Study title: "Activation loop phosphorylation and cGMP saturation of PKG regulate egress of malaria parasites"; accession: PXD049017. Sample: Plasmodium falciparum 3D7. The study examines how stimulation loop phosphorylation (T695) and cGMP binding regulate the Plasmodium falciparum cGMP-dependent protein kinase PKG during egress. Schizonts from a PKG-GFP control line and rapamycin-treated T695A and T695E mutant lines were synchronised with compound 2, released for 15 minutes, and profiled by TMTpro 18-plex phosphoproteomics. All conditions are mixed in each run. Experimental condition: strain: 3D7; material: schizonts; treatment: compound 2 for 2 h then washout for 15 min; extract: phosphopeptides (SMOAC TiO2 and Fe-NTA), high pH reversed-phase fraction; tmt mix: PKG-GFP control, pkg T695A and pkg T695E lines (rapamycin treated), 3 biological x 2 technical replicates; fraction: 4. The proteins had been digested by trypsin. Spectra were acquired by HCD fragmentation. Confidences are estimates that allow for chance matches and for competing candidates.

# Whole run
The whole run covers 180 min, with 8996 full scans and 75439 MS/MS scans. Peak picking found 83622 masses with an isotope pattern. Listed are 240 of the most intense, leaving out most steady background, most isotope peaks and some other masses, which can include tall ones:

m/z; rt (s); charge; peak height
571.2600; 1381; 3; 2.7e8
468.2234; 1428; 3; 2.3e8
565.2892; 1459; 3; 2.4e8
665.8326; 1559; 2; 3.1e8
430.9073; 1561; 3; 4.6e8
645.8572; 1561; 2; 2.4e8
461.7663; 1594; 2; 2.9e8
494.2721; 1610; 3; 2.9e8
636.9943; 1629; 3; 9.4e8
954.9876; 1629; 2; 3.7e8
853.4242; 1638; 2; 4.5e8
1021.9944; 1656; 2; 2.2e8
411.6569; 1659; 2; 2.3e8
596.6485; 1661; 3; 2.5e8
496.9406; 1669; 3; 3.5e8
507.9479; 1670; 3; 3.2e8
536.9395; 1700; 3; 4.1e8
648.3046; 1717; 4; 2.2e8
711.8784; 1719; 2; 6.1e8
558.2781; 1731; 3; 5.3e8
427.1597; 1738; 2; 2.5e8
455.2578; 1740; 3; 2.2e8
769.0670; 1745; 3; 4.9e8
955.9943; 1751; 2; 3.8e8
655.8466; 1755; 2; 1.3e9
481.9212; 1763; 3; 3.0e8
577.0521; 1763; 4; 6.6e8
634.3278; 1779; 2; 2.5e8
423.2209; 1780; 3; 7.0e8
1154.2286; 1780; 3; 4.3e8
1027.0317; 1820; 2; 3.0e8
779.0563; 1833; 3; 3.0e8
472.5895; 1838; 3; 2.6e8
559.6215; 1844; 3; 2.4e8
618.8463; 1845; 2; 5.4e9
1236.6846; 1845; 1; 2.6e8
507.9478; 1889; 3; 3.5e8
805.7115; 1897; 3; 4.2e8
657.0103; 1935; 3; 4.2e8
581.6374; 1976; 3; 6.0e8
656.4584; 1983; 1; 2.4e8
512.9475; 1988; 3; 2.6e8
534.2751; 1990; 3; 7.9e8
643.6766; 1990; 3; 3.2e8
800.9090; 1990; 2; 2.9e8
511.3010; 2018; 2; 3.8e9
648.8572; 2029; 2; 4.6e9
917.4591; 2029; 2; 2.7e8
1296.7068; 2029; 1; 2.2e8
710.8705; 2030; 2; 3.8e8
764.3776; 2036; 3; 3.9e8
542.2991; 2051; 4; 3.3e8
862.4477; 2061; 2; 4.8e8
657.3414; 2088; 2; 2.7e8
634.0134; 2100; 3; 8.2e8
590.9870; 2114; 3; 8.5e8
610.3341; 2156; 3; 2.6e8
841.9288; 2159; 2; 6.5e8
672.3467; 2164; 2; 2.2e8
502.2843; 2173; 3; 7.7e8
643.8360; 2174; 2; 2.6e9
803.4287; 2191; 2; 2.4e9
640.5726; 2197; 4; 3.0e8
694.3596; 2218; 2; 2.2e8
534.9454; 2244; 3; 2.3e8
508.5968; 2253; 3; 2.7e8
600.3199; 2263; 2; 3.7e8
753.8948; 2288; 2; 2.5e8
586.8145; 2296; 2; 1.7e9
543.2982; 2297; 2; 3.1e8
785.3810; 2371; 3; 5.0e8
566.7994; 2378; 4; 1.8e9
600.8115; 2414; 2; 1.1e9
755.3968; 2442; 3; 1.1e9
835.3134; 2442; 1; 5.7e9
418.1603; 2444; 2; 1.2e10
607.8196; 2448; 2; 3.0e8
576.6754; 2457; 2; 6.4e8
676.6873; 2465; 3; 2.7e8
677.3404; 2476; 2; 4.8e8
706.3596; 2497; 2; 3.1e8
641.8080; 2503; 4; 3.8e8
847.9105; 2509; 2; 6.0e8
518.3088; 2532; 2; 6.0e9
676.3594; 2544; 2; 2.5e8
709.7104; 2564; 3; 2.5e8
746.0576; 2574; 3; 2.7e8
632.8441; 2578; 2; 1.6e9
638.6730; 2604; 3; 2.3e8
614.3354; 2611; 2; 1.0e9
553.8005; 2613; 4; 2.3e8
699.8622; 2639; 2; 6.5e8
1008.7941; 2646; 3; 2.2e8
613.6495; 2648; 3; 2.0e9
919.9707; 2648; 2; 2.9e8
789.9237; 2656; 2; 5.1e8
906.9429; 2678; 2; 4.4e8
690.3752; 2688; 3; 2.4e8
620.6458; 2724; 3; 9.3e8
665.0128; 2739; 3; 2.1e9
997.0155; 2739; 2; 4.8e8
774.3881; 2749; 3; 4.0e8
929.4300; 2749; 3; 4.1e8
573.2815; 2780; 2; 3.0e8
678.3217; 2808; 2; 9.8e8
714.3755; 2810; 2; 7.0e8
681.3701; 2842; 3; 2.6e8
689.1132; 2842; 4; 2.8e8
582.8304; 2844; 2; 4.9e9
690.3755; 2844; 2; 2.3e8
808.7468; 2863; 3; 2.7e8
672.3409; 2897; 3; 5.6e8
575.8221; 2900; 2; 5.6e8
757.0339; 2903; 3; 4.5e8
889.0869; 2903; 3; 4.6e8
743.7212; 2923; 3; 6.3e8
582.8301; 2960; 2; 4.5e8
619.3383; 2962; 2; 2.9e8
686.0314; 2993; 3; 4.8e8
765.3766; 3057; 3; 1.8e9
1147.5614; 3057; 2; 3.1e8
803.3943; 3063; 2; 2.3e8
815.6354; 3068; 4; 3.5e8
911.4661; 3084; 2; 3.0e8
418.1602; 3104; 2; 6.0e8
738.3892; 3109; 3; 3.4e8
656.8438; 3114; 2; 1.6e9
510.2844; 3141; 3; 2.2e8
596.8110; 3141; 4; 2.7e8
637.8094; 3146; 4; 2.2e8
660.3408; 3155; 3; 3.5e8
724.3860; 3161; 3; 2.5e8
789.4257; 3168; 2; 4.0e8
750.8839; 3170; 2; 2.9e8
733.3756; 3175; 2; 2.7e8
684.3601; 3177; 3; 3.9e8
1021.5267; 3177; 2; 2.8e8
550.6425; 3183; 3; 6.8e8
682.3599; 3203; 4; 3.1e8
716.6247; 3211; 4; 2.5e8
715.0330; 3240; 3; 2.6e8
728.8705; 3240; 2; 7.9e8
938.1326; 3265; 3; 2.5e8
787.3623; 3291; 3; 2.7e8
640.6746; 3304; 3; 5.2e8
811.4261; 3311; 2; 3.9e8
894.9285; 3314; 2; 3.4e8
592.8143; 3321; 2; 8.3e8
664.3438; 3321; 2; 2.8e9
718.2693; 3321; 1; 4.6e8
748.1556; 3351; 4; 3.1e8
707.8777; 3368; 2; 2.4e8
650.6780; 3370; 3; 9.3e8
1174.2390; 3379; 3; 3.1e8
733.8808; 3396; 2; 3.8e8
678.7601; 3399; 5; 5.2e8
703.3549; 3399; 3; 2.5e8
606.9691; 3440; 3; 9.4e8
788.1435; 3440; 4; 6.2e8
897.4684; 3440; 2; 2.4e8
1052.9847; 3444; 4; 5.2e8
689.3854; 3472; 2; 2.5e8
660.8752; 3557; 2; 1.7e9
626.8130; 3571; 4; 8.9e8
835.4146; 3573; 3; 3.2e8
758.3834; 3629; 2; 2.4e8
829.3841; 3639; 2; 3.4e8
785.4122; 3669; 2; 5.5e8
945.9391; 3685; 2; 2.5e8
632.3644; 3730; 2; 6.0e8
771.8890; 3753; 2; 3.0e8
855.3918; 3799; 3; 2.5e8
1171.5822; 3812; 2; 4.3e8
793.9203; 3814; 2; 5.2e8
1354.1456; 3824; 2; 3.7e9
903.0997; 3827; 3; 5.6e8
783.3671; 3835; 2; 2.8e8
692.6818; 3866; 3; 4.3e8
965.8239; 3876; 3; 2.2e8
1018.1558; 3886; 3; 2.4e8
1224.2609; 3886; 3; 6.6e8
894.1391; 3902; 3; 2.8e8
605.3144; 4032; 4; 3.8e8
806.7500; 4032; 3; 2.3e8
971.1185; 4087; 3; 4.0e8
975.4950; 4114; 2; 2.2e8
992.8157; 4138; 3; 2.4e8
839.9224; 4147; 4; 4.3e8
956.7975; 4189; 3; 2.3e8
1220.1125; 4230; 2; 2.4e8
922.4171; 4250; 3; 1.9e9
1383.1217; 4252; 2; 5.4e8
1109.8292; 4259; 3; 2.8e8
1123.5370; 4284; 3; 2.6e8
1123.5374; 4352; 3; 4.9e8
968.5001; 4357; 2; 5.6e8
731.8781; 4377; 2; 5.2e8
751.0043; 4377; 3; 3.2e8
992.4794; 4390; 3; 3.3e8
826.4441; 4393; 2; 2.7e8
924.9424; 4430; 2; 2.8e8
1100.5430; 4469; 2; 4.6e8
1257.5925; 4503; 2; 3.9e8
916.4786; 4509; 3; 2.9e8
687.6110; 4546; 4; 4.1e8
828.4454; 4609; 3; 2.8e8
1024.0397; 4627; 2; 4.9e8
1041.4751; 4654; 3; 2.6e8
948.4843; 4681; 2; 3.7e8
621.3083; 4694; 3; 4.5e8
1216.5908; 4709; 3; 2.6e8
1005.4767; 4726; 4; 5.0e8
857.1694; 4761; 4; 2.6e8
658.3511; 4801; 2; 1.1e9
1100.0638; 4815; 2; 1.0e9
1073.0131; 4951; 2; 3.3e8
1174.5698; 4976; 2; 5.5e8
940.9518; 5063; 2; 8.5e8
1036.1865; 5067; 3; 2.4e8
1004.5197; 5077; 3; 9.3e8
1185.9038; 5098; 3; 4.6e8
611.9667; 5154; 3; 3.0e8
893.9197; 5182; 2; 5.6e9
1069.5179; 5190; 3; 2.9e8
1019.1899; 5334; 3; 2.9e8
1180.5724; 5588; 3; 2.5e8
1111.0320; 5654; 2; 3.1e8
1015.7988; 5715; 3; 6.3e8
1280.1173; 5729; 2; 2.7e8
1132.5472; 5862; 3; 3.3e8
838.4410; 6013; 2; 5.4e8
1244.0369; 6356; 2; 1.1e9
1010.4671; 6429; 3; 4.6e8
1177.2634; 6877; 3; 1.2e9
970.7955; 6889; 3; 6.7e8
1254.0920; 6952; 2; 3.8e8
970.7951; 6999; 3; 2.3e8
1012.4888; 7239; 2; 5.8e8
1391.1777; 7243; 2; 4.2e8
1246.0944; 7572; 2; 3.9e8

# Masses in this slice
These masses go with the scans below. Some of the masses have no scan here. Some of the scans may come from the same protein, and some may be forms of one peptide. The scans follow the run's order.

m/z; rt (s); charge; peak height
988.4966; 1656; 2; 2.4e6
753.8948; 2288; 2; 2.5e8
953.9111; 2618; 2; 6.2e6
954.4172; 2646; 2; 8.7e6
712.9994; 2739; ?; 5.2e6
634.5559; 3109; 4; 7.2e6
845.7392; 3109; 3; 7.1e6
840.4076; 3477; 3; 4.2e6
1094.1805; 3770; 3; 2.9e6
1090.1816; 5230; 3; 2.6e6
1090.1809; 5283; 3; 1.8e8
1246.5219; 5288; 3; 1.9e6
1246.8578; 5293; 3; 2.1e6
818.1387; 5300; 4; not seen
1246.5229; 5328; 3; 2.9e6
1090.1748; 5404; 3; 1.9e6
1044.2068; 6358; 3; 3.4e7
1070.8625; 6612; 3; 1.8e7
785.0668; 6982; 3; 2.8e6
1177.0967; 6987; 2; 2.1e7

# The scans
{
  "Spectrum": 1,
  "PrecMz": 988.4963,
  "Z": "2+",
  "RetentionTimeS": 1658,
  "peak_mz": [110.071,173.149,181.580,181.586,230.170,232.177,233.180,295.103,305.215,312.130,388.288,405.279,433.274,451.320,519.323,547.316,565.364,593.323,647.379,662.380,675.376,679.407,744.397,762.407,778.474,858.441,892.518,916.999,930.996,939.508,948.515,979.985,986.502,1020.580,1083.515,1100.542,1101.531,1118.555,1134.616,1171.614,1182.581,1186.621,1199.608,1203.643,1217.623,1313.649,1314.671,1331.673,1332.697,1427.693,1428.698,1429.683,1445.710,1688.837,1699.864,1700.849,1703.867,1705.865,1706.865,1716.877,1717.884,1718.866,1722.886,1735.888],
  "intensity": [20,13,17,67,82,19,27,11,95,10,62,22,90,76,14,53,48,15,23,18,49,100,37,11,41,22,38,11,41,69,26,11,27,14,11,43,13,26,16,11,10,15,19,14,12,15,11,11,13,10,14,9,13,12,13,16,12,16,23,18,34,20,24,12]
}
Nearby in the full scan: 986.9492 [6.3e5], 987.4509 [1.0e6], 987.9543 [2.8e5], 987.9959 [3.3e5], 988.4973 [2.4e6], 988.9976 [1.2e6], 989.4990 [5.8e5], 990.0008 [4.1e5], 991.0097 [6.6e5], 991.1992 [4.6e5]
Best hit: (tmtpro)-QNQS(ph)NQNVNNK(tmtpro), 99%
From: Polyadenylate-binding protein-interacting protein 1, putative (PF3D7_1107300, Q8IIS9)
Peak assignments:
* 451.320 = y1
* 565.364 = y2
* 679.407 = y3
* 778.474 = y4
* 892.518 = y5
* 1020.580 = y6
* 1134.616 = y7
* 1429.683 = y9
* 433.274 = b1
* 547.316 = b2
* 675.376 = b3
* 662.380 = y3-NH3
* 1203.643 = y8-H3PO4
* 744.397 = b4-H3PO4
* 858.441 = b5-H3PO4
* 986.502 = b6-H3PO4
* 1100.542 = b7-H3PO4
* 1199.608 = b8-H3PO4
* 1313.649 = b9-H3PO4
* 1427.693 = b10-H3PO4
* 405.279 = a1
* 519.323 = a2
* 647.379 = a3
* 939.508 = precursor-H3PO4 2+
* 979.985 = precursor-NH3 2+
* 305.215 = tag ion
* 1428.698 = b10-H3PO4 iso1

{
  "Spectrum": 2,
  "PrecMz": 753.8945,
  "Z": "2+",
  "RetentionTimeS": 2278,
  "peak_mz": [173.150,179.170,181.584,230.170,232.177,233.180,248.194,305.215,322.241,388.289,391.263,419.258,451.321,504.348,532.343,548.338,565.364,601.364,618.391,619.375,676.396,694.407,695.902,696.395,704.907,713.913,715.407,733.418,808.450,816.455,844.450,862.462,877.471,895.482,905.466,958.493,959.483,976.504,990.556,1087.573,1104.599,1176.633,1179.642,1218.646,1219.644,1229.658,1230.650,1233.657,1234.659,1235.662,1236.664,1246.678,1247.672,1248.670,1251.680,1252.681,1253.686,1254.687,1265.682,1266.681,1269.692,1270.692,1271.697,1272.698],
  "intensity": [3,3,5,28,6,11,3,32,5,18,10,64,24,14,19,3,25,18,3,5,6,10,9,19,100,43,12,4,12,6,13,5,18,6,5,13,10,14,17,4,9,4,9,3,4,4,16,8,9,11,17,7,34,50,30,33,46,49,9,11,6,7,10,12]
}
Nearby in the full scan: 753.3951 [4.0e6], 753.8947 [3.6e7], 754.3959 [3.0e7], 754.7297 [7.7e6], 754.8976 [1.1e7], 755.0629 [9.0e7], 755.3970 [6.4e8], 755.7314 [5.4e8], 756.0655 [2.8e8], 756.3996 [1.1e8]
Best hit: (tmtpro)-NIS(ph)NENK(tmtpro), 98%
From: Polyadenylate-binding protein-interacting protein 1, putative (PF3D7_1107300, Q8IIS9)
Peak assignments:
* 451.321 = y1
* 565.364 = y2
* 694.407 = y3
* 808.450 = y4
* 419.258 = b1
* 532.343 = b2
* 548.338 = y2-NH3
* 676.396 = y3-H2O
* 877.471 = y5-H3PO4
* 990.556 = y6-H3PO4
* 601.364 = b3-H3PO4
* 715.407 = b4-H3PO4
* 844.450 = b5-H3PO4
* 958.493 = b6-H3PO4
* 391.263 = a1
* 504.348 = a2
* 704.907 = precursor-H3PO4 2+
* 305.215 = tag ion

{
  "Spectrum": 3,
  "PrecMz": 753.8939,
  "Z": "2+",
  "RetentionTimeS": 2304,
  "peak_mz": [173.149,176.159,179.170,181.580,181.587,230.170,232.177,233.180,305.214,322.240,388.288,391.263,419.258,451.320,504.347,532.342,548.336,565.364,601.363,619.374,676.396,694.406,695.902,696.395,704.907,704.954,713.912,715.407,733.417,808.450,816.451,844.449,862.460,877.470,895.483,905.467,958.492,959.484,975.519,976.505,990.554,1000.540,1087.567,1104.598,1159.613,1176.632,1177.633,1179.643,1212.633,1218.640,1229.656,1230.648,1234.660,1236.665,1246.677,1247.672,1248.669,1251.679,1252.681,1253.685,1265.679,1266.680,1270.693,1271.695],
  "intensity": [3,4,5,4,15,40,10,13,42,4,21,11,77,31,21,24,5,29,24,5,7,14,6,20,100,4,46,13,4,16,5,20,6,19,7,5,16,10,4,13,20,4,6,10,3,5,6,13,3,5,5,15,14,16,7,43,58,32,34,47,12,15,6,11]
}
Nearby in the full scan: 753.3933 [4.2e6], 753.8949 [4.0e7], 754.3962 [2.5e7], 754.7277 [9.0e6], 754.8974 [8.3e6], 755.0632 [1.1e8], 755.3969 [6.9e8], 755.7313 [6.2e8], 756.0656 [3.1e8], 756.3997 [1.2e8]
Same precursor as scan 2 and at about the same time. Recurring here: scan 2's b1, b2, y1, y2, y3 and y4.
Best hit: (tmtpro)-NIS(ph)NENK(tmtpro), 95%
From: Polyadenylate-binding protein-interacting protein 1, putative (PF3D7_1107300, Q8IIS9)
Peak assignments:
* 451.320 = y1
* 565.364 = y2
* 694.406 = y3
* 808.450 = y4
* 419.258 = b1
* 532.342 = b2
* 548.336 = y2-NH3
* 676.396 = y3-H2O
* 877.470 = y5-H3PO4
* 990.554 = y6-H3PO4
* 601.363 = b3-H3PO4
* 715.407 = b4-H3PO4
* 844.449 = b5-H3PO4
* 958.492 = b6-H3PO4
* 391.263 = a1
* 504.347 = a2
* 704.907 = precursor-H3PO4 2+
* 305.214 = tag ion

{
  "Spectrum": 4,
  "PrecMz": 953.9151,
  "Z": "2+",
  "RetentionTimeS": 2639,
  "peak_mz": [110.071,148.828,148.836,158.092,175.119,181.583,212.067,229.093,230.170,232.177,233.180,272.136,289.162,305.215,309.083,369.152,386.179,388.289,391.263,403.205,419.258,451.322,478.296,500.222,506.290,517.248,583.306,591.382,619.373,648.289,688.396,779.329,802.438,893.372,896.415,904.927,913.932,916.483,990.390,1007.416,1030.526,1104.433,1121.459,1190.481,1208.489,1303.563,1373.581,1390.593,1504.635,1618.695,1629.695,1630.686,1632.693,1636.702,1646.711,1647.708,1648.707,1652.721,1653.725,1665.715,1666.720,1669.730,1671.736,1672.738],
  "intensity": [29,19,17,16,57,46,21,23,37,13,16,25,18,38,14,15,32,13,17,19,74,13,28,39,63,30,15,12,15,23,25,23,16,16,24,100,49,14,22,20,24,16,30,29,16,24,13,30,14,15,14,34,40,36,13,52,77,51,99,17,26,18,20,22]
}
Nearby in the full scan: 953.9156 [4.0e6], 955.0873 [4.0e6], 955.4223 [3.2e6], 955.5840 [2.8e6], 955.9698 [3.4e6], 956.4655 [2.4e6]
Best hit: (tmtpro)-NSIS(ph)NNNMMNNNR, 99%
From: Polyadenylate-binding protein-interacting protein 1, putative (PF3D7_1107300, Q8IIS9)
Peak assignments:
* 175.119 = y1
* 289.162 = y2
* 403.205 = y3
* 517.248 = y4
* 648.289 = y5
* 779.329 = y6
* 893.372 = y7
* 1007.416 = y8
* 1121.459 = y9
* 419.258 = b1
* 506.290 = b2
* 619.373 = b3
* 1390.593 = b9
* 1504.635 = b10
* 158.092 = y1-NH3
* 272.136 = y2-NH3
* 386.179 = y3-NH3
* 500.222 = y4-NH3
* 990.390 = y8-NH3
* 1104.433 = y9-NH3
* 1190.481 = y10-H3PO4
* 1303.563 = y11-H3PO4
* 688.396 = b4-H3PO4
* 802.438 = b5-H3PO4
* 916.483 = b6-H3PO4
* 1030.526 = b7-H3PO4
* 391.263 = a1
* 478.296 = a2
* 591.382 = a3
* 904.927 = precursor-H3PO4 2+
* 229.093 = NN internal
* 305.215 = tag ion

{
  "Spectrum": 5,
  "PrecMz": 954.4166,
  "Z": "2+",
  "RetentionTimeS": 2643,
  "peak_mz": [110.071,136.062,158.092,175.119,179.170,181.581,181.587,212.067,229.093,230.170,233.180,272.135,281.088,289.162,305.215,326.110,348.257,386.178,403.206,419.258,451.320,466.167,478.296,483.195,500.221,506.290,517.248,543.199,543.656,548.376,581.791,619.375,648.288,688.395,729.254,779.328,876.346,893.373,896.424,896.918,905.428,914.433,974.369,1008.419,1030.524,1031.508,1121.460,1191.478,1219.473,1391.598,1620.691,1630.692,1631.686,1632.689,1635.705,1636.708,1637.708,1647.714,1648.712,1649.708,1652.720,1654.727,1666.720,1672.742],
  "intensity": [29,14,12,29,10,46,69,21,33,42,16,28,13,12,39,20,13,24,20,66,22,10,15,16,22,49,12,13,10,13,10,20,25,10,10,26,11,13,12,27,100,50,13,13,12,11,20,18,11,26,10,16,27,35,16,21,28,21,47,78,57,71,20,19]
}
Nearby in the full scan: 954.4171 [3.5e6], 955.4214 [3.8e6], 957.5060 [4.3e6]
Best hit: (tmtpro)-NSIS(ph)NNNMMNNNR as its M+1 isotope, 99%
From: Polyadenylate-binding protein-interacting protein 1, putative (PF3D7_1107300, Q8IIS9)
Peak assignments:
* 175.119 = y1
* 289.162 = y2
* 403.206 = y3
* 517.248 = y4
* 648.288 = y5
* 779.328 = y6
* 893.373 = y7
* 1121.460 = y9
* 419.258 = b1
* 506.290 = b2
* 619.375 = b3
* 158.092 = y1-NH3
* 272.135 = y2-NH3
* 386.178 = y3-NH3
* 500.221 = y4-NH3
* 876.346 = y7-NH3
* 688.395 = b4-H3PO4
* 1030.524 = b7-H3PO4
* 478.296 = a2
* 305.215 = tag ion

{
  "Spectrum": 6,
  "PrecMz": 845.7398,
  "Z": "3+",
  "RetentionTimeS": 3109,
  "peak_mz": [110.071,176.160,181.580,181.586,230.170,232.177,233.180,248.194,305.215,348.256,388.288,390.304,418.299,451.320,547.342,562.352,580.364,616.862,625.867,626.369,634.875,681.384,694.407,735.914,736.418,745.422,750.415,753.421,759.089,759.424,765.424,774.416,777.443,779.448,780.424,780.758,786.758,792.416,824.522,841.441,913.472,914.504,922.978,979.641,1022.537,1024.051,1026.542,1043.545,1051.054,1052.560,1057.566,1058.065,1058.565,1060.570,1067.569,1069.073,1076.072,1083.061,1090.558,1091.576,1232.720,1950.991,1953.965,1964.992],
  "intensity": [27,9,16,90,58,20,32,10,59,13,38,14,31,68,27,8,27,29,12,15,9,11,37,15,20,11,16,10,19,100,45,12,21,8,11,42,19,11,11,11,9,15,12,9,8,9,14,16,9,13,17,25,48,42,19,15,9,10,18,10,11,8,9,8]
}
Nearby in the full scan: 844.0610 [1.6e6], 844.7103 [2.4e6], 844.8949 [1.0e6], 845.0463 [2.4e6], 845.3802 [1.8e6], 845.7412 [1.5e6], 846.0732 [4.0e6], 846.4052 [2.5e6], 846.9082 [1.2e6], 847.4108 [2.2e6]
Best hit: (tmtpro)-LEK(tmtpro)S(ph)S(ph)DEHM(ox)NEK(tmtpro), 99%
From: Polyadenylate-binding protein-interacting protein 1, putative (PF3D7_1107300, Q8IIS9)
Peak assignments:
* 451.320 = y1
* 580.364 = y2
* 694.407 = y3
* 841.441 = y4
* 418.299 = b1
* 547.342 = b2
* 979.641 = b3
* 562.352 = y2-H2O
* 777.443 = y4-CH4SO
* 914.504 = y5-CH4SO
* 1043.545 = y6-CH4SO
* 390.304 = a1
* 110.071 = immonium H
* 305.215 = tag ion

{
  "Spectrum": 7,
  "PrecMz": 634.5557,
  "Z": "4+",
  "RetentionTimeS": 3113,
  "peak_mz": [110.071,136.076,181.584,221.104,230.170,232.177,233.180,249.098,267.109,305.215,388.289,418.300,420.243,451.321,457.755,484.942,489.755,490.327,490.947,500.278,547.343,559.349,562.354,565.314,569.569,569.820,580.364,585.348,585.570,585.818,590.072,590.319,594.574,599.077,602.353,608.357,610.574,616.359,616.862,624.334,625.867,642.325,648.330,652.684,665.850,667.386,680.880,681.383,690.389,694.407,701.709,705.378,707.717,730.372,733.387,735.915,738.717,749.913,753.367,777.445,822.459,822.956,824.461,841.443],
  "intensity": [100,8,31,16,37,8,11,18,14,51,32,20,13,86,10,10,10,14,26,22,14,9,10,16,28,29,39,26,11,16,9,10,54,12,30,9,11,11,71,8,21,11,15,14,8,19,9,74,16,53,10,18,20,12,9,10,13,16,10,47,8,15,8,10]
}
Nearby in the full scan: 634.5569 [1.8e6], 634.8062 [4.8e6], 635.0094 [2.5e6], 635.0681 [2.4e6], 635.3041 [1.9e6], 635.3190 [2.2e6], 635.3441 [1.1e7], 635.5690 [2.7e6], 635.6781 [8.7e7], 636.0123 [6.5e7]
The same neutral mass as scan 6, at another charge and at about the same time. Recurring here: scan 6's b1, b2, y1, y2, y3 and y4.
Best hit: (tmtpro)-LEK(tmtpro)S(ph)S(ph)DEHM(ox)NEK(tmtpro), 99%
From: Polyadenylate-binding protein-interacting protein 1, putative (PF3D7_1107300, Q8IIS9)
Peak assignments:
* 451.321 = y1
* 580.364 = y2
* 694.407 = y3
* 841.443 = y4
* 489.755 = y5 2+
* 418.300 = b1
* 547.343 = b2
* 490.327 = b3 2+
* 562.354 = y2-H2O
* 777.445 = y4-CH4SO
* 457.755 = y5-CH4SO 2+
* 565.314 = b4-NH3 2+
* 665.850 = b6-H3PO4 2+
* 730.372 = b7-H3PO4 2+
* 110.071 = immonium H
* 305.215 = tag ion

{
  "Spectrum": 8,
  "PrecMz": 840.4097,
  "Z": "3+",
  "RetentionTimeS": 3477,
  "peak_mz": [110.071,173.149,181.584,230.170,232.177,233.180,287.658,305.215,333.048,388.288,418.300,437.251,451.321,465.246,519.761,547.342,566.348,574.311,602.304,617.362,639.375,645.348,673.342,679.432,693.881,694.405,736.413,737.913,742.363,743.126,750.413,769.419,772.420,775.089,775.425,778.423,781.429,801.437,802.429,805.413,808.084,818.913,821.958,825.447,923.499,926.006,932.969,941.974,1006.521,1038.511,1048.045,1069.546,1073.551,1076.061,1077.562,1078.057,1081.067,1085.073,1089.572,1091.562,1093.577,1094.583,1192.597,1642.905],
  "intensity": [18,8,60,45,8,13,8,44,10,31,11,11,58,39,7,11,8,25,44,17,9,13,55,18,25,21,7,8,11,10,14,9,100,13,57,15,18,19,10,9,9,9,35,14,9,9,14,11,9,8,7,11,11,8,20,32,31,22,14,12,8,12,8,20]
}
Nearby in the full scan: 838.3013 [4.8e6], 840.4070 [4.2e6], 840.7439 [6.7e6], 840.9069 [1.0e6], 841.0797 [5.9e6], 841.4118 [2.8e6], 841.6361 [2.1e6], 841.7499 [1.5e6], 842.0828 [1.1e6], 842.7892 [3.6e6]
Against scan 7, this peptide measures about 15.99 Da lighter. The peaks in common include that scan's b1, b2, y1 and y3. Moved by the same mass: scan 7's y4 to 825.447.
Best hit: (tmtpro)-LEK(tmtpro)S(ph)S(ph)DEHMNEK(tmtpro), 90%
From: Polyadenylate-binding protein-interacting protein 1, putative (PF3D7_1107300, Q8IIS9)
Peak assignments:
* 451.321 = y1
* 694.405 = y3
* 825.447 = y4
* 418.300 = b1
* 547.342 = b2
* 110.071 = immonium H
* 305.215 = tag ion

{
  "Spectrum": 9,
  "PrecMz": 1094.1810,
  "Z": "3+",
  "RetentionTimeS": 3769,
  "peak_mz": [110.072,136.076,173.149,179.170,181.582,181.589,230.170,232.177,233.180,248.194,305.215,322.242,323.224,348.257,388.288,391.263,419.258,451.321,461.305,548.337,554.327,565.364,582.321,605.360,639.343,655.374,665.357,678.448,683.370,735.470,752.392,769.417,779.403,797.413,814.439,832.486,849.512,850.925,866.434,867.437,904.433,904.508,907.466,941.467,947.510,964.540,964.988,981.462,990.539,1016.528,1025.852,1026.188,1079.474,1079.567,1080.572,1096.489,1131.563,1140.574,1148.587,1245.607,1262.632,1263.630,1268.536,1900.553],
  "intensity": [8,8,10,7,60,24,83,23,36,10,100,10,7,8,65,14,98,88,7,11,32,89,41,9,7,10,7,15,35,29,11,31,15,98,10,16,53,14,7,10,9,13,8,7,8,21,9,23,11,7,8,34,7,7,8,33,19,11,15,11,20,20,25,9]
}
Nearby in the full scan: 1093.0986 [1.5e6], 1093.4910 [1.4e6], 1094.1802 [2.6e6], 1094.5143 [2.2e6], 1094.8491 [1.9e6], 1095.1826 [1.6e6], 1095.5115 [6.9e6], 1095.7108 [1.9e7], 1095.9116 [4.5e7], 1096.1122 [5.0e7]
Best hit: none found

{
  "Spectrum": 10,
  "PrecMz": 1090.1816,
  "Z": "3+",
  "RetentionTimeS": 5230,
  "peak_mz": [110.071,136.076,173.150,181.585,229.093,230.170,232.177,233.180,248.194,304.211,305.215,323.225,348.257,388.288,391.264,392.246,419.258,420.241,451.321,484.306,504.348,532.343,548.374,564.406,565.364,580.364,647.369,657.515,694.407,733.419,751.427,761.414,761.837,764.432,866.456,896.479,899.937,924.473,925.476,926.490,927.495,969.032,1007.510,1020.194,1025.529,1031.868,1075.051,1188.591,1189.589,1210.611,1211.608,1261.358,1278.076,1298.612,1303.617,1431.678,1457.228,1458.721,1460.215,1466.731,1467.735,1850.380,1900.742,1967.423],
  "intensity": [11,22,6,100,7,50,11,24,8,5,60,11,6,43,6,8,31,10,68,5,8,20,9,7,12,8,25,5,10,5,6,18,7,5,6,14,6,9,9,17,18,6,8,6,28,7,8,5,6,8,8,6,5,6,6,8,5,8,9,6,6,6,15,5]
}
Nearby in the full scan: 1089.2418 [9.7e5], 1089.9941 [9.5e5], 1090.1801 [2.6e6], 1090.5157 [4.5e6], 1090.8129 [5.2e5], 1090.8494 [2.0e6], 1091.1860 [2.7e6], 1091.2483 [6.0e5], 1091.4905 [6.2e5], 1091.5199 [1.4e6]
Best hit: (tmtpro)-NLDNYTYNEK(tmtpro)VS(ph)DYS(ph)NEK(tmtpro), 95%
From: Polyadenylate-binding protein-interacting protein 1, putative (PF3D7_1107300, Q8IIS9)
Peak assignments:
* 451.321 = y1
* 580.364 = y2
* 694.407 = y3
* 419.258 = b1
* 532.343 = b2
* 647.369 = b3
* 761.414 = b4
* 924.473 = b5
* 1025.529 = b6
* 1188.591 = b7
* 1431.678 = b9
* 926.490 = y5-H3PO4
* 1007.510 = b6-H2O
* 391.264 = a1
* 504.348 = a2
* 733.419 = a4
* 896.479 = a5
* 136.076 = immonium Y
* 305.215 = tag ion
* 925.476 = b5 iso1
* 927.495 = y5-H3PO4 iso1
* 1189.589 = b7 iso1

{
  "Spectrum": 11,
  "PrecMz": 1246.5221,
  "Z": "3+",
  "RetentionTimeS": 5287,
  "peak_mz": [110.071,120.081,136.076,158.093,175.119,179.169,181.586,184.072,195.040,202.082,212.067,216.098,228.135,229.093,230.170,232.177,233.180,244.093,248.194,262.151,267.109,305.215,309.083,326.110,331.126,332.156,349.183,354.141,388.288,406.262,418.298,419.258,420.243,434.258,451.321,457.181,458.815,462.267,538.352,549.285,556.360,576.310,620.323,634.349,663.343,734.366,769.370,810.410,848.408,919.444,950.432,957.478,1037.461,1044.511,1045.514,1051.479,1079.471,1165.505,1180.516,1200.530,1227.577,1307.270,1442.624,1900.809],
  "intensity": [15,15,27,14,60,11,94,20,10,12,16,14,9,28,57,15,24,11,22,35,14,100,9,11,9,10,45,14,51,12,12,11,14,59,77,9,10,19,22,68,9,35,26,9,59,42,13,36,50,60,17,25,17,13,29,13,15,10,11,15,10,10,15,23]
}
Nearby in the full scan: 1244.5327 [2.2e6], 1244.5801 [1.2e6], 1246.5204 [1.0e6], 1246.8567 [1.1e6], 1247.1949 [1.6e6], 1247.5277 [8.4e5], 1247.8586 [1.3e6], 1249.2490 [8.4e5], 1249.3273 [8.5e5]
Best hit: (tmtpro)-EDANNAC(cam)TNNNNNNNTSSGTS(ph)NSFFSNLSSR as its M+1 isotope, 60%; (tmtpro)-EDANNAC(cam)TNNNNNNNTS(ph)SGTSNSFFSNLSSR as its M+1 isotope, 10%; (tmtpro)-EDANNAC(cam)TNNNNNNNTSS(ph)GTSNSFFSNLSSR as its M+1 isotope, 10%; (tmtpro)-EDANNAC(cam)TNNNNNNNTSSGT(ph)SNSFFSNLSSR as its M+1 isotope, 5%
The doubt is over which residue is modified.
From: Polyadenylate-binding protein-interacting protein 1, putative (PF3D7_1107300, Q8IIS9)
Peak assignments under the best match:
* 175.119 = y1
* 262.151 = y2
* 349.183 = y3
* 462.267 = y4
* 576.310 = y5
* 663.343 = y6
* 810.410 = y7
* 957.478 = y8
* 1044.511 = y9
* 434.258 = b1
* 549.285 = b2
* 620.323 = b3
* 734.366 = b4
* 848.408 = b5
* 919.444 = b6
* 1079.471 = b7
* 1180.516 = b8
* 158.093 = y1-NH3
* 332.156 = y3-NH3
* 1227.577 = y11-H3PO4
* 406.262 = a1
* 1051.479 = a7
* 184.072 = NS-H2O internal
* 202.082 = NS internal
* 216.098 = TN internal
* 228.135 = NL internal
* 229.093 = NN internal
* 457.181 = NNNN internal
* 120.081 = immonium F
* 305.215 = tag ion
* 1045.514 = y9 iso1

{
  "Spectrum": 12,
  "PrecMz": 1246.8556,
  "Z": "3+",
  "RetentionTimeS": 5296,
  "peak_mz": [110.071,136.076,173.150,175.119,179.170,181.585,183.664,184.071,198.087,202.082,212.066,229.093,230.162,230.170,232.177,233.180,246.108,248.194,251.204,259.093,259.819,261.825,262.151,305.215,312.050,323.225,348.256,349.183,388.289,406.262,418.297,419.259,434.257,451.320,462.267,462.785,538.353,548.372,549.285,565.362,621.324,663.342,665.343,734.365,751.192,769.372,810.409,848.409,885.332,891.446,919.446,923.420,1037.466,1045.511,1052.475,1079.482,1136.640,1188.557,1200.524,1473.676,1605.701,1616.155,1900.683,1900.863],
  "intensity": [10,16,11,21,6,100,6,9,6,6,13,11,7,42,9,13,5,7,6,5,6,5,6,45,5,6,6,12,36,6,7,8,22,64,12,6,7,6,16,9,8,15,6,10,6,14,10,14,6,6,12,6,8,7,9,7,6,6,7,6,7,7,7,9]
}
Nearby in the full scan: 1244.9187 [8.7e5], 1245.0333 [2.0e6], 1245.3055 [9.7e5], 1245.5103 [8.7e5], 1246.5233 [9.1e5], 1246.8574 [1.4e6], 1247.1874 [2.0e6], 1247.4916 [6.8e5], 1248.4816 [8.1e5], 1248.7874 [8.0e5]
Best hit: (tmtpro)-EDANNAC(cam)T(ph)NNNNNNNTSSGTSNSFFSNLSSR as its M+2 isotope, 20%; (tmtpro)-EDANNAC(cam)TNNNNNNNTS(ph)SGTSNSFFSNLSSR as its M+2 isotope, 10%; (tmtpro)-EDANNAC(cam)TNNNNNNNTSSGTSNS(ph)FFSNLSSR as its M+2 isotope, 10%; (tmtpro)-EDANNAC(cam)TNNNNNNNTSSGTS(ph)NSFFSNLSSR as its M+2 isotope, 10%
The doubt is over which residue is modified.
From: Polyadenylate-binding protein-interacting protein 1, putative (PF3D7_1107300, Q8IIS9), if the peptide is right
Peak assignments under the best match:
* 175.119 = y1
* 262.151 = y2
* 349.183 = y3
* 462.267 = y4
* 663.342 = y6
* 810.409 = y7
* 434.257 = b1
* 549.285 = b2
* 734.365 = b4
* 848.409 = b5
* 919.446 = b6
* 1079.482 = b7
* 406.262 = a1
* 891.446 = a6
* 246.108 = SGT internal
* 305.215 = tag ion

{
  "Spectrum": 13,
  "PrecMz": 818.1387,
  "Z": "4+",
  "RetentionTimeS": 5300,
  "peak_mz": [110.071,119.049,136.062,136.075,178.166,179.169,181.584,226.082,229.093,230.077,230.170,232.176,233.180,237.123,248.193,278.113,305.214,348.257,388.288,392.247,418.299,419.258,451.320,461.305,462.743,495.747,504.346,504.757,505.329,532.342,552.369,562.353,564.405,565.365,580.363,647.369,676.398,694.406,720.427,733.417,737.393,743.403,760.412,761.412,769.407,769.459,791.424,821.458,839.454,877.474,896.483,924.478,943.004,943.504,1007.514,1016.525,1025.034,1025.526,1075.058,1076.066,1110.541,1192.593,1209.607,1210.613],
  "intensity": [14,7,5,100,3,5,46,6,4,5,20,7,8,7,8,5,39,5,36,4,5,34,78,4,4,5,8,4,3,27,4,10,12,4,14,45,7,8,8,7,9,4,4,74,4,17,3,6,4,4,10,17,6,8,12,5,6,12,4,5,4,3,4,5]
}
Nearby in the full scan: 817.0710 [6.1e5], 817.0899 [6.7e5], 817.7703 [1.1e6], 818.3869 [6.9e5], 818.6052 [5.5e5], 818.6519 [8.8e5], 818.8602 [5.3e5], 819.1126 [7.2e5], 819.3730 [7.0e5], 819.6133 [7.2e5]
Best hit: (tmtpro)-NLDNYTYNEK(tmtpro)VS(ph)DYS(ph)NEK(tmtpro) as its M+1 isotope, 35%; (tmtpro)-NLDNYTYNEK(tmtpro)VSDY(ph)S(ph)NEK(tmtpro) as its M+1 isotope, 25%; (tmtpro)-NLDNYTYNEK(tmtpro)VS(ph)DY(ph)SNEK(tmtpro) as its M+1 isotope, 15%; (tmtpro)-NLDNYTY(ph)NEK(tmtpro)VSDYS(ph)NEK(tmtpro) as its M+1 isotope, 5%
The doubt is over which residue is modified.
From: Polyadenylate-binding protein-interacting protein 1, putative (PF3D7_1107300, Q8IIS9)
Peak assignments under the best match:
* 451.320 = y1
* 580.363 = y2
* 694.406 = y3
* 419.258 = b1
* 532.342 = b2
* 647.369 = b3
* 761.412 = b4
* 924.478 = b5
* 1025.526 = b6
* 562.353 = y2-H2O
* 676.398 = y3-H2O
* 743.403 = b4-H2O
* 1007.514 = b6-H2O
* 504.346 = a2
* 733.417 = a4
* 896.483 = a5
* 230.077 = DN internal
* 278.113 = NY internal
* 839.454 = YNEK(tmtpro) internal
* 136.075 = immonium Y
* 305.214 = tag ion

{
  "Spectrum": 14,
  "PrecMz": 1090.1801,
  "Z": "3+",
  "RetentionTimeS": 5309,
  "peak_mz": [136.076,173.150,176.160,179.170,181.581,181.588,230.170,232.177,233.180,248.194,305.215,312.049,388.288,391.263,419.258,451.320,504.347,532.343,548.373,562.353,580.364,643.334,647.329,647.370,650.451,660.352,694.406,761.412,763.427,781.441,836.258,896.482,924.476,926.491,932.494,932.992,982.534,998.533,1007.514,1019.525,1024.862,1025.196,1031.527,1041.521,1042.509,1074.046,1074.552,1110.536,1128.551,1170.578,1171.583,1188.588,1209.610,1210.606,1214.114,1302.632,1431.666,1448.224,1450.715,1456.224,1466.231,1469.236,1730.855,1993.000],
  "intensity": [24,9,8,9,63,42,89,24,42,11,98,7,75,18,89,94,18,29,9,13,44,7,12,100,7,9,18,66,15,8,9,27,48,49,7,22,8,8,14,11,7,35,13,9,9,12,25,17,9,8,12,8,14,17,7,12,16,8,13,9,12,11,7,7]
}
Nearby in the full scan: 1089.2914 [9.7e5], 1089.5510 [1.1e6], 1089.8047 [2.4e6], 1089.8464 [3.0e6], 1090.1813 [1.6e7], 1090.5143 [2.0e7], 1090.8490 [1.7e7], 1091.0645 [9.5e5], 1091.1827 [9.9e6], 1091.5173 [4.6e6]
The same precursor as scan 10. Shared peaks include that scan's b3, b4, b5, b7, b9, y1, y2 and y3.
Best hit: (tmtpro)-NLDNYTYNEK(tmtpro)VS(ph)DYS(ph)NEK(tmtpro), 99%
From: Polyadenylate-binding protein-interacting protein 1, putative (PF3D7_1107300, Q8IIS9)
Peak assignments:
* 451.320 = y1
* 580.364 = y2
* 694.406 = y3
* 419.258 = b1
* 532.343 = b2
* 647.370 = b3
* 761.412 = b4
* 924.476 = b5
* 1188.588 = b7
* 1302.632 = b8
* 1431.666 = b9
* 932.494 = b10 2+
* 562.353 = y2-H2O
* 763.427 = y4-H3PO4
* 926.491 = y5-H3PO4
* 1041.521 = y6-H3PO4
* 1007.514 = b6-H2O
* 1170.578 = b7-H2O
* 1074.046 = b13-H3PO4 2+
* 391.263 = a1
* 504.347 = a2
* 896.482 = a5
* 136.076 = immonium Y
* 305.215 = tag ion
* 1074.552 = b13-H3PO4 2+ iso1

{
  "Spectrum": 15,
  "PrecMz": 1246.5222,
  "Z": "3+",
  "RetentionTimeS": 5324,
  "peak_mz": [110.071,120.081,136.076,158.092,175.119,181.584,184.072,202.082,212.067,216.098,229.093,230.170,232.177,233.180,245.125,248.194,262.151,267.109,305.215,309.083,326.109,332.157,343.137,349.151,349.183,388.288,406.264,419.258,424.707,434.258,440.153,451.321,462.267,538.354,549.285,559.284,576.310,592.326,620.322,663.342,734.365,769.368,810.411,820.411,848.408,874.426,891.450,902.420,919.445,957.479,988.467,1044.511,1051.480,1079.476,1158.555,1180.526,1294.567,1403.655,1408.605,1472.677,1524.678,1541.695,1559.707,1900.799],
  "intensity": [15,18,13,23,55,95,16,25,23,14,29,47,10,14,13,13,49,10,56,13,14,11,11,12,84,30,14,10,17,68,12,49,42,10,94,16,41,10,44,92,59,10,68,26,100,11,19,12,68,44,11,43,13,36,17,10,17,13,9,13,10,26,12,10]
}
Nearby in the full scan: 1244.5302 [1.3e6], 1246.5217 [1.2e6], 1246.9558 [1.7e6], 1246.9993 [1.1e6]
Best hit: (tmtpro)-EDANNAC(cam)TNNNNNNNTSS(ph)GTSNSFFSNLSSR as its M+1 isotope, 80%; (tmtpro)-EDANNAC(cam)TNNNNNNNTS(ph)SGTSNSFFSNLSSR as its M+1 isotope, 10%; (tmtpro)-EDANNAC(cam)TNNNNNNNTSSGTS(ph)NSFFSNLSSR as its M+1 isotope, 5%
The doubt is over which residue is modified.
From: Polyadenylate-binding protein-interacting protein 1, putative (PF3D7_1107300, Q8IIS9)
Peak assignments under the best match:
* 175.119 = y1
* 262.151 = y2
* 349.183 = y3
* 462.267 = y4
* 576.310 = y5
* 663.342 = y6
* 810.411 = y7
* 957.479 = y8
* 1044.511 = y9
* 1158.555 = y10
* 1403.655 = y13
* 434.258 = b1
* 549.285 = b2
* 620.322 = b3
* 734.365 = b4
* 848.408 = b5
* 919.445 = b6
* 1079.476 = b7
* 1180.526 = b8
* 1294.567 = b9
* 1408.605 = b10
* 158.092 = y1-NH3
* 245.125 = y2-NH3
* 332.157 = y3-NH3
* 559.284 = y5-NH3
* 1472.677 = y14-H3PO4
* 1559.707 = y15-H3PO4
* 902.420 = b6-NH3
* 406.264 = a1
* 592.326 = a3
* 820.411 = a5
* 891.450 = a6
* 1051.480 = a7
* 184.072 = SN-H2O internal
* 202.082 = SN internal
* 216.098 = TN internal
* 229.093 = NN internal
* 343.137 = NNN internal
* 349.151 = NSF internal
* 120.081 = immonium F
* 305.215 = tag ion

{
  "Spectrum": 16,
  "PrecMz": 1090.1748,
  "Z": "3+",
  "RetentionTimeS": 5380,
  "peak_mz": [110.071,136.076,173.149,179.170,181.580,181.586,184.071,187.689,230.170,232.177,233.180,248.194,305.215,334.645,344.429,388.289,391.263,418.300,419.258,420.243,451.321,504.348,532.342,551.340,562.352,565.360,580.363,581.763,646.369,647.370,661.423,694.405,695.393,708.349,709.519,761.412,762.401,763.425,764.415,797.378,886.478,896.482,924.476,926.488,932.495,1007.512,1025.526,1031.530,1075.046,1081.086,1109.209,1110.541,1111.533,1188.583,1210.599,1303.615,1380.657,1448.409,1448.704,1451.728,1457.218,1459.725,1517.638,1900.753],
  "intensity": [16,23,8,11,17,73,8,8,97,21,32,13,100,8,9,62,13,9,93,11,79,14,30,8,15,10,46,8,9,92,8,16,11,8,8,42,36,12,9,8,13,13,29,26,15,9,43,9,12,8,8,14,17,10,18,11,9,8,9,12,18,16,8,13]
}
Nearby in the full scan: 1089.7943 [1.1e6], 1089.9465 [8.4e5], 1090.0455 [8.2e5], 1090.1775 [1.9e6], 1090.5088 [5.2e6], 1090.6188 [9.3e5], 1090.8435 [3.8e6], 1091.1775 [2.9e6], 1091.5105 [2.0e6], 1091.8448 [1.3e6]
The same precursor as scan 14. The peaks in common include scan 14's b3, b4, b5, b7, b10 2+, y1, y2 and y3.
Best hit: (tmtpro)-NLDNYTYNEK(tmtpro)VS(ph)DYS(ph)NEK(tmtpro), 85%
From: Polyadenylate-binding protein-interacting protein 1, putative (PF3D7_1107300, Q8IIS9)
Peak assignments:
* 451.321 = y1
* 580.363 = y2
* 694.405 = y3
* 419.258 = b1
* 532.342 = b2
* 647.370 = b3
* 761.412 = b4
* 924.476 = b5
* 1025.526 = b6
* 1188.583 = b7
* 932.495 = b10 2+
* 562.352 = y2-H2O
* 763.425 = y4-H3PO4
* 926.488 = y5-H3PO4
* 1007.512 = b6-H2O
* 391.263 = a1
* 504.348 = a2
* 896.482 = a5
* 661.423 = EK(tmtpro)V internal
* 136.076 = immonium Y
* 305.215 = tag ion

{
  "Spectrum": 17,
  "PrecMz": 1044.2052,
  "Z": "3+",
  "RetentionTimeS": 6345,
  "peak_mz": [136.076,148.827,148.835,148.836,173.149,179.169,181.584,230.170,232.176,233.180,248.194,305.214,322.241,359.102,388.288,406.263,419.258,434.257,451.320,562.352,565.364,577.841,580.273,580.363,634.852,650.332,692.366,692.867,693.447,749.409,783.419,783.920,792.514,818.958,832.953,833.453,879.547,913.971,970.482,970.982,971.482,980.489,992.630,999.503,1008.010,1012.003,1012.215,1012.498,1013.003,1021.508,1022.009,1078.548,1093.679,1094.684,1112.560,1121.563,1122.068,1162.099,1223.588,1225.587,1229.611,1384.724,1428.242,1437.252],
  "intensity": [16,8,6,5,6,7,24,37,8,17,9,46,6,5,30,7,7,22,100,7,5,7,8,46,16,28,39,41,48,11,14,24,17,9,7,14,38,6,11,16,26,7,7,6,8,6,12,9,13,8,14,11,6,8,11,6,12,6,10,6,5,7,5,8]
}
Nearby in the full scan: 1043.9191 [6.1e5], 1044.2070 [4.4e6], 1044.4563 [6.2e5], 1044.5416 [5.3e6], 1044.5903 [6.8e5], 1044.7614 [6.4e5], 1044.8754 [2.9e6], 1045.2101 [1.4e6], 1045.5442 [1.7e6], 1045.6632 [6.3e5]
Best hit: (tmtpro)-ETDK(tmtpro)ADDIS(ph)VC(cam)DTISVIEK(tmtpro), 99%
From: Polyadenylate-binding protein-interacting protein 1, putative (PF3D7_1107300, Q8IIS9)
Peak assignments:
* 451.320 = y1
* 580.363 = y2
* 693.447 = y3
* 792.514 = y4
* 879.547 = y5
* 992.630 = y6
* 1093.679 = y7
* 434.257 = b1
* 650.332 = b3
* 634.852 = b6 2+
* 692.366 = b7 2+
* 562.352 = y2-H2O
* 783.419 = b9-H3PO4 2+
* 832.953 = b10-H3PO4 2+
* 970.482 = b12-H3PO4 2+
* 406.263 = a1
* 305.214 = tag ion
* 692.867 = b7 2+ iso1
* 783.920 = b9-H3PO4 2+ iso1
* 833.453 = b10-H3PO4 2+ iso1
* 970.982 = b12-H3PO4 2+ iso1
* 971.482 = b12-H3PO4 2+ iso2
* 1094.684 = y7 iso1

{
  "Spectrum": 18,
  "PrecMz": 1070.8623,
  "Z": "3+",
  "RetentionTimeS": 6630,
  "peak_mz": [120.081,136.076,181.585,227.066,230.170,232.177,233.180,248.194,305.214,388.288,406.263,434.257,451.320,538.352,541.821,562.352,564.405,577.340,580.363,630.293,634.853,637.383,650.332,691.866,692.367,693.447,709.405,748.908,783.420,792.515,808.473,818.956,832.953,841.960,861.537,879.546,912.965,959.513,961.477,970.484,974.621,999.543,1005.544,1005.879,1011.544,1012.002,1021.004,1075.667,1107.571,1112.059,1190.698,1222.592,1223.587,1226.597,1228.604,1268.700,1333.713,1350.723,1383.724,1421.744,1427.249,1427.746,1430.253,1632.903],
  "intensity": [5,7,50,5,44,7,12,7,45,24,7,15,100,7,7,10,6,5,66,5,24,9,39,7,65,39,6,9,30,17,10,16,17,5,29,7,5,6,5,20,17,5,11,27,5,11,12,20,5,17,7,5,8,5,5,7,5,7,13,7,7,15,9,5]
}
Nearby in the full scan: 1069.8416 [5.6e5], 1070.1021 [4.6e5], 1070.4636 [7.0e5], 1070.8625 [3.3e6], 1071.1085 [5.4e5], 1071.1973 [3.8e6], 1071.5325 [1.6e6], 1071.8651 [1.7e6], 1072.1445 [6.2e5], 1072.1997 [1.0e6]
Compared with scan 17, this peptide measures about 79.97 Da heavier. Shared peaks include scan 17's b1, b3, b6 2+, b7 2+, y1, y2, y3 and y4. Shifted by that mass: scan 17's y5 to 959.513.
Best hit: (tmtpro)-ETDK(tmtpro)ADDIS(ph)VC(cam)DTIS(ph)VIEK(tmtpro), 99%
From: Polyadenylate-binding protein-interacting protein 1, putative (PF3D7_1107300, Q8IIS9)
Peak assignments:
* 451.320 = y1
* 580.363 = y2
* 693.447 = y3
* 792.515 = y4
* 959.513 = y5
* 434.257 = b1
* 650.332 = b3
* 541.821 = b4 2+
* 577.340 = b5 2+
* 1268.700 = b6
* 634.853 = b6 2+
* 1383.724 = b7
* 692.367 = b7 2+
* 748.908 = b8 2+
* 562.352 = y2-H2O
* 861.537 = y5-H3PO4
* 974.621 = y6-H3PO4
* 1075.667 = y7-H3PO4
* 1190.698 = y8-H3PO4
* 1350.723 = y9-H3PO4
* 783.420 = b9-H3PO4 2+
* 832.953 = b10-H3PO4 2+
* 912.965 = b11-H3PO4 2+
* 970.484 = b12-H3PO4 2+
* 1021.004 = b13-H3PO4 2+
* 406.263 = a1
* 305.214 = tag ion

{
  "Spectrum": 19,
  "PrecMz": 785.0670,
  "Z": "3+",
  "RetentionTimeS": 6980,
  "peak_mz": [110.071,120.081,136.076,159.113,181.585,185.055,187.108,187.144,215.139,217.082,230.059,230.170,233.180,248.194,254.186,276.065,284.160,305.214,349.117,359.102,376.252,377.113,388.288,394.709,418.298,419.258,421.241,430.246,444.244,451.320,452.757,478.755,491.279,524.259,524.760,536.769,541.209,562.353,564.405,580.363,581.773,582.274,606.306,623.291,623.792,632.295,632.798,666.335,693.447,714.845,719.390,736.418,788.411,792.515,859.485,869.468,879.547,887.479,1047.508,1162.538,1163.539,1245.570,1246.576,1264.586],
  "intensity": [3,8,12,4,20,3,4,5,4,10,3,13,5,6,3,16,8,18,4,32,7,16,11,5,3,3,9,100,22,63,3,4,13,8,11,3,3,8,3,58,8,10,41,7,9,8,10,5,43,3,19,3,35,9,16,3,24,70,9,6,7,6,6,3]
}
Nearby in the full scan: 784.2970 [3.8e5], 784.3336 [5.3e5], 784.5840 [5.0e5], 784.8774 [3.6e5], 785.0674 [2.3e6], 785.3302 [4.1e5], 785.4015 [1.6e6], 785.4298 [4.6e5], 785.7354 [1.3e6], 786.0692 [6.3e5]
Compared with scan 17, this peptide measures about 777.41 Da lighter. Shared peaks include scan 17's y1, y2, y3, y4 and y5.
Best hit: (tmtpro)-ADDIS(ph)VC(cam)DTISVIEK(tmtpro), 99%
From: Polyadenylate-binding protein-interacting protein 1, putative (PF3D7_1107300, Q8IIS9)
Peak assignments:
* 451.320 = y1
* 580.363 = y2
* 693.447 = y3
* 792.515 = y4
* 879.547 = y5
* 376.252 = b1
* 491.279 = b2
* 606.306 = b3
* 719.390 = b4
* 562.353 = y2-H2O
* 788.411 = b5-H3PO4
* 887.479 = b6-H3PO4
* 1047.508 = b7-H3PO4
* 1162.538 = b8-H3PO4
* 159.113 = SV-CO internal
* 187.108 = SV internal
* 187.144 = TI-CO internal
* 215.139 = TI internal
* 217.082 = DT internal
* 276.065 = C(cam)D internal
* 359.102 = C(cam)DT-H2O internal
* 377.113 = C(cam)DT internal
* 305.214 = tag ion
* 1163.539 = b8-H3PO4 iso1

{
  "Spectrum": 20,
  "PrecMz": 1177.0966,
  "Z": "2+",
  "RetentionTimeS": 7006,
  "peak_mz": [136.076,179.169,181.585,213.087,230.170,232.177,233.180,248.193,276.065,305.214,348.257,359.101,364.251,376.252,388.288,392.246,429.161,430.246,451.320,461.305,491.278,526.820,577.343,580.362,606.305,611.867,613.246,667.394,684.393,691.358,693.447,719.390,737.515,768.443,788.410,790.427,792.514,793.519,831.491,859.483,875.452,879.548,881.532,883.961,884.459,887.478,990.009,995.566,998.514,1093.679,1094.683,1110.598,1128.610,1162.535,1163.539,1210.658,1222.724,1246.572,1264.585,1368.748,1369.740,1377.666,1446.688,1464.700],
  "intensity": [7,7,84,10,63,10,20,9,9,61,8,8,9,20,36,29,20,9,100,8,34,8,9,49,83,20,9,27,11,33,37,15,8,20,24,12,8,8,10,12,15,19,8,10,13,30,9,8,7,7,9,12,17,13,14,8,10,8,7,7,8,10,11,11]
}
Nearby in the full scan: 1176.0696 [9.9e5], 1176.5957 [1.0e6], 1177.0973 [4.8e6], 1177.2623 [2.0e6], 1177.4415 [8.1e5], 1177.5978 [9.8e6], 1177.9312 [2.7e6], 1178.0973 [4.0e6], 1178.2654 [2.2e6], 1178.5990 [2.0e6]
The same neutral mass as scan 19, at another charge and at about the same time. Recurring here: scan 19's b2, b3, b4, y1, y2, y3, y4 and y5.
Best hit: (tmtpro)-ADDIS(ph)VC(cam)DTISVIEK(tmtpro), 99%
From: Polyadenylate-binding protein-interacting protein 1, putative (PF3D7_1107300, Q8IIS9)
Peak assignments:
* 451.320 = y1
* 580.362 = y2
* 693.447 = y3
* 792.514 = y4
* 879.548 = y5
* 1093.679 = y7
* 1368.748 = y9
* 376.252 = b1
* 491.278 = b2
* 606.305 = b3
* 719.390 = b4
* 788.410 = b5-H3PO4
* 887.478 = b6-H3PO4
* 1162.535 = b8-H3PO4
* 348.257 = a1
* 305.214 = tag ion
* 793.519 = y4 iso1
* 1094.683 = y7 iso1
* 1163.539 = b8-H3PO4 iso1
* 1369.740 = y9 iso1

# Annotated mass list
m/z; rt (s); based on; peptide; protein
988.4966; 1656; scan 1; (tmtpro)-QNQS(ph)NQNVNNK(tmtpro); Polyadenylate-binding protein-interacting protein 1, putative (Q8IIS9)
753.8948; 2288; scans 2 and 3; (tmtpro)-NIS(ph)NENK(tmtpro); Polyadenylate-binding protein-interacting protein 1, putative (Q8IIS9)
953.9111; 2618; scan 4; (tmtpro)-NSIS(ph)NNNMMNNNR; Polyadenylate-binding protein-interacting protein 1, putative (Q8IIS9)
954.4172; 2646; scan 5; (tmtpro)-NSIS(ph)NNNMMNNNR as its M+1 isotope; Polyadenylate-binding protein-interacting protein 1, putative (Q8IIS9)
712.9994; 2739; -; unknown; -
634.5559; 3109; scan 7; (tmtpro)-LEK(tmtpro)S(ph)S(ph)DEHM(ox)NEK(tmtpro); Polyadenylate-binding protein-interacting protein 1, putative (Q8IIS9)
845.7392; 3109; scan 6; (tmtpro)-LEK(tmtpro)S(ph)S(ph)DEHM(ox)NEK(tmtpro); Polyadenylate-binding protein-interacting protein 1, putative (Q8IIS9)
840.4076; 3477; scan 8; (tmtpro)-LEK(tmtpro)S(ph)S(ph)DEHMNEK(tmtpro); Polyadenylate-binding protein-interacting protein 1, putative (Q8IIS9)
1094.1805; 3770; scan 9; unknown; -
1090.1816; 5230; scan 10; (tmtpro)-NLDNYTYNEK(tmtpro)VS(ph)DYS(ph)NEK(tmtpro); Polyadenylate-binding protein-interacting protein 1, putative (Q8IIS9)
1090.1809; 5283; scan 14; (tmtpro)-NLDNYTYNEK(tmtpro)VS(ph)DYS(ph)NEK(tmtpro); Polyadenylate-binding protein-interacting protein 1, putative (Q8IIS9)
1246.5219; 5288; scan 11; (tmtpro)-EDANNAC(cam)TNNNNNNNTSSGTS(ph)NSFFSNLSSR as its M+1 isotope (site uncertain); Polyadenylate-binding protein-interacting protein 1, putative (Q8IIS9)
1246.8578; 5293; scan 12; (tmtpro)-EDANNAC(cam)T(ph)NNNNNNNTSSGTSNSFFSNLSSR as its M+2 isotope (only a guess); Polyadenylate-binding protein-interacting protein 1, putative (Q8IIS9), if the peptide is right
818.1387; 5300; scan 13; (tmtpro)-NLDNYTYNEK(tmtpro)VS(ph)DYS(ph)NEK(tmtpro) as its M+1 isotope (site uncertain); Polyadenylate-binding protein-interacting protein 1, putative (Q8IIS9)
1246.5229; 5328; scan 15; (tmtpro)-EDANNAC(cam)TNNNNNNNTSS(ph)GTSNSFFSNLSSR as its M+1 isotope (site uncertain); Polyadenylate-binding protein-interacting protein 1, putative (Q8IIS9)
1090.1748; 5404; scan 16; (tmtpro)-NLDNYTYNEK(tmtpro)VS(ph)DYS(ph)NEK(tmtpro); Polyadenylate-binding protein-interacting protein 1, putative (Q8IIS9)
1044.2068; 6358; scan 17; (tmtpro)-ETDK(tmtpro)ADDIS(ph)VC(cam)DTISVIEK(tmtpro); Polyadenylate-binding protein-interacting protein 1, putative (Q8IIS9)
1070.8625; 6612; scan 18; (tmtpro)-ETDK(tmtpro)ADDIS(ph)VC(cam)DTIS(ph)VIEK(tmtpro); Polyadenylate-binding protein-interacting protein 1, putative (Q8IIS9)
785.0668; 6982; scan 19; (tmtpro)-ADDIS(ph)VC(cam)DTISVIEK(tmtpro); Polyadenylate-binding protein-interacting protein 1, putative (Q8IIS9)
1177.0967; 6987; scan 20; (tmtpro)-ADDIS(ph)VC(cam)DTISVIEK(tmtpro); Polyadenylate-binding protein-interacting protein 1, putative (Q8IIS9)

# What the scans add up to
- Scans 1, 2, 3, 4, 5, 6, 7, 8, 10, 11, 13, 14, 15, 16, 17, 18, 19 and 20: 8 peptides of Polyadenylate-binding protein-interacting protein 1, putative (PF3D7_1107300, Q8IIS9). These scans cover residues 2019-2037, 2049-2066, 2212-2218, 2295-2306, 2404-2416, 2516-2526 and 3084-3114 of its 3334 residues. Scan 12 may belong here too.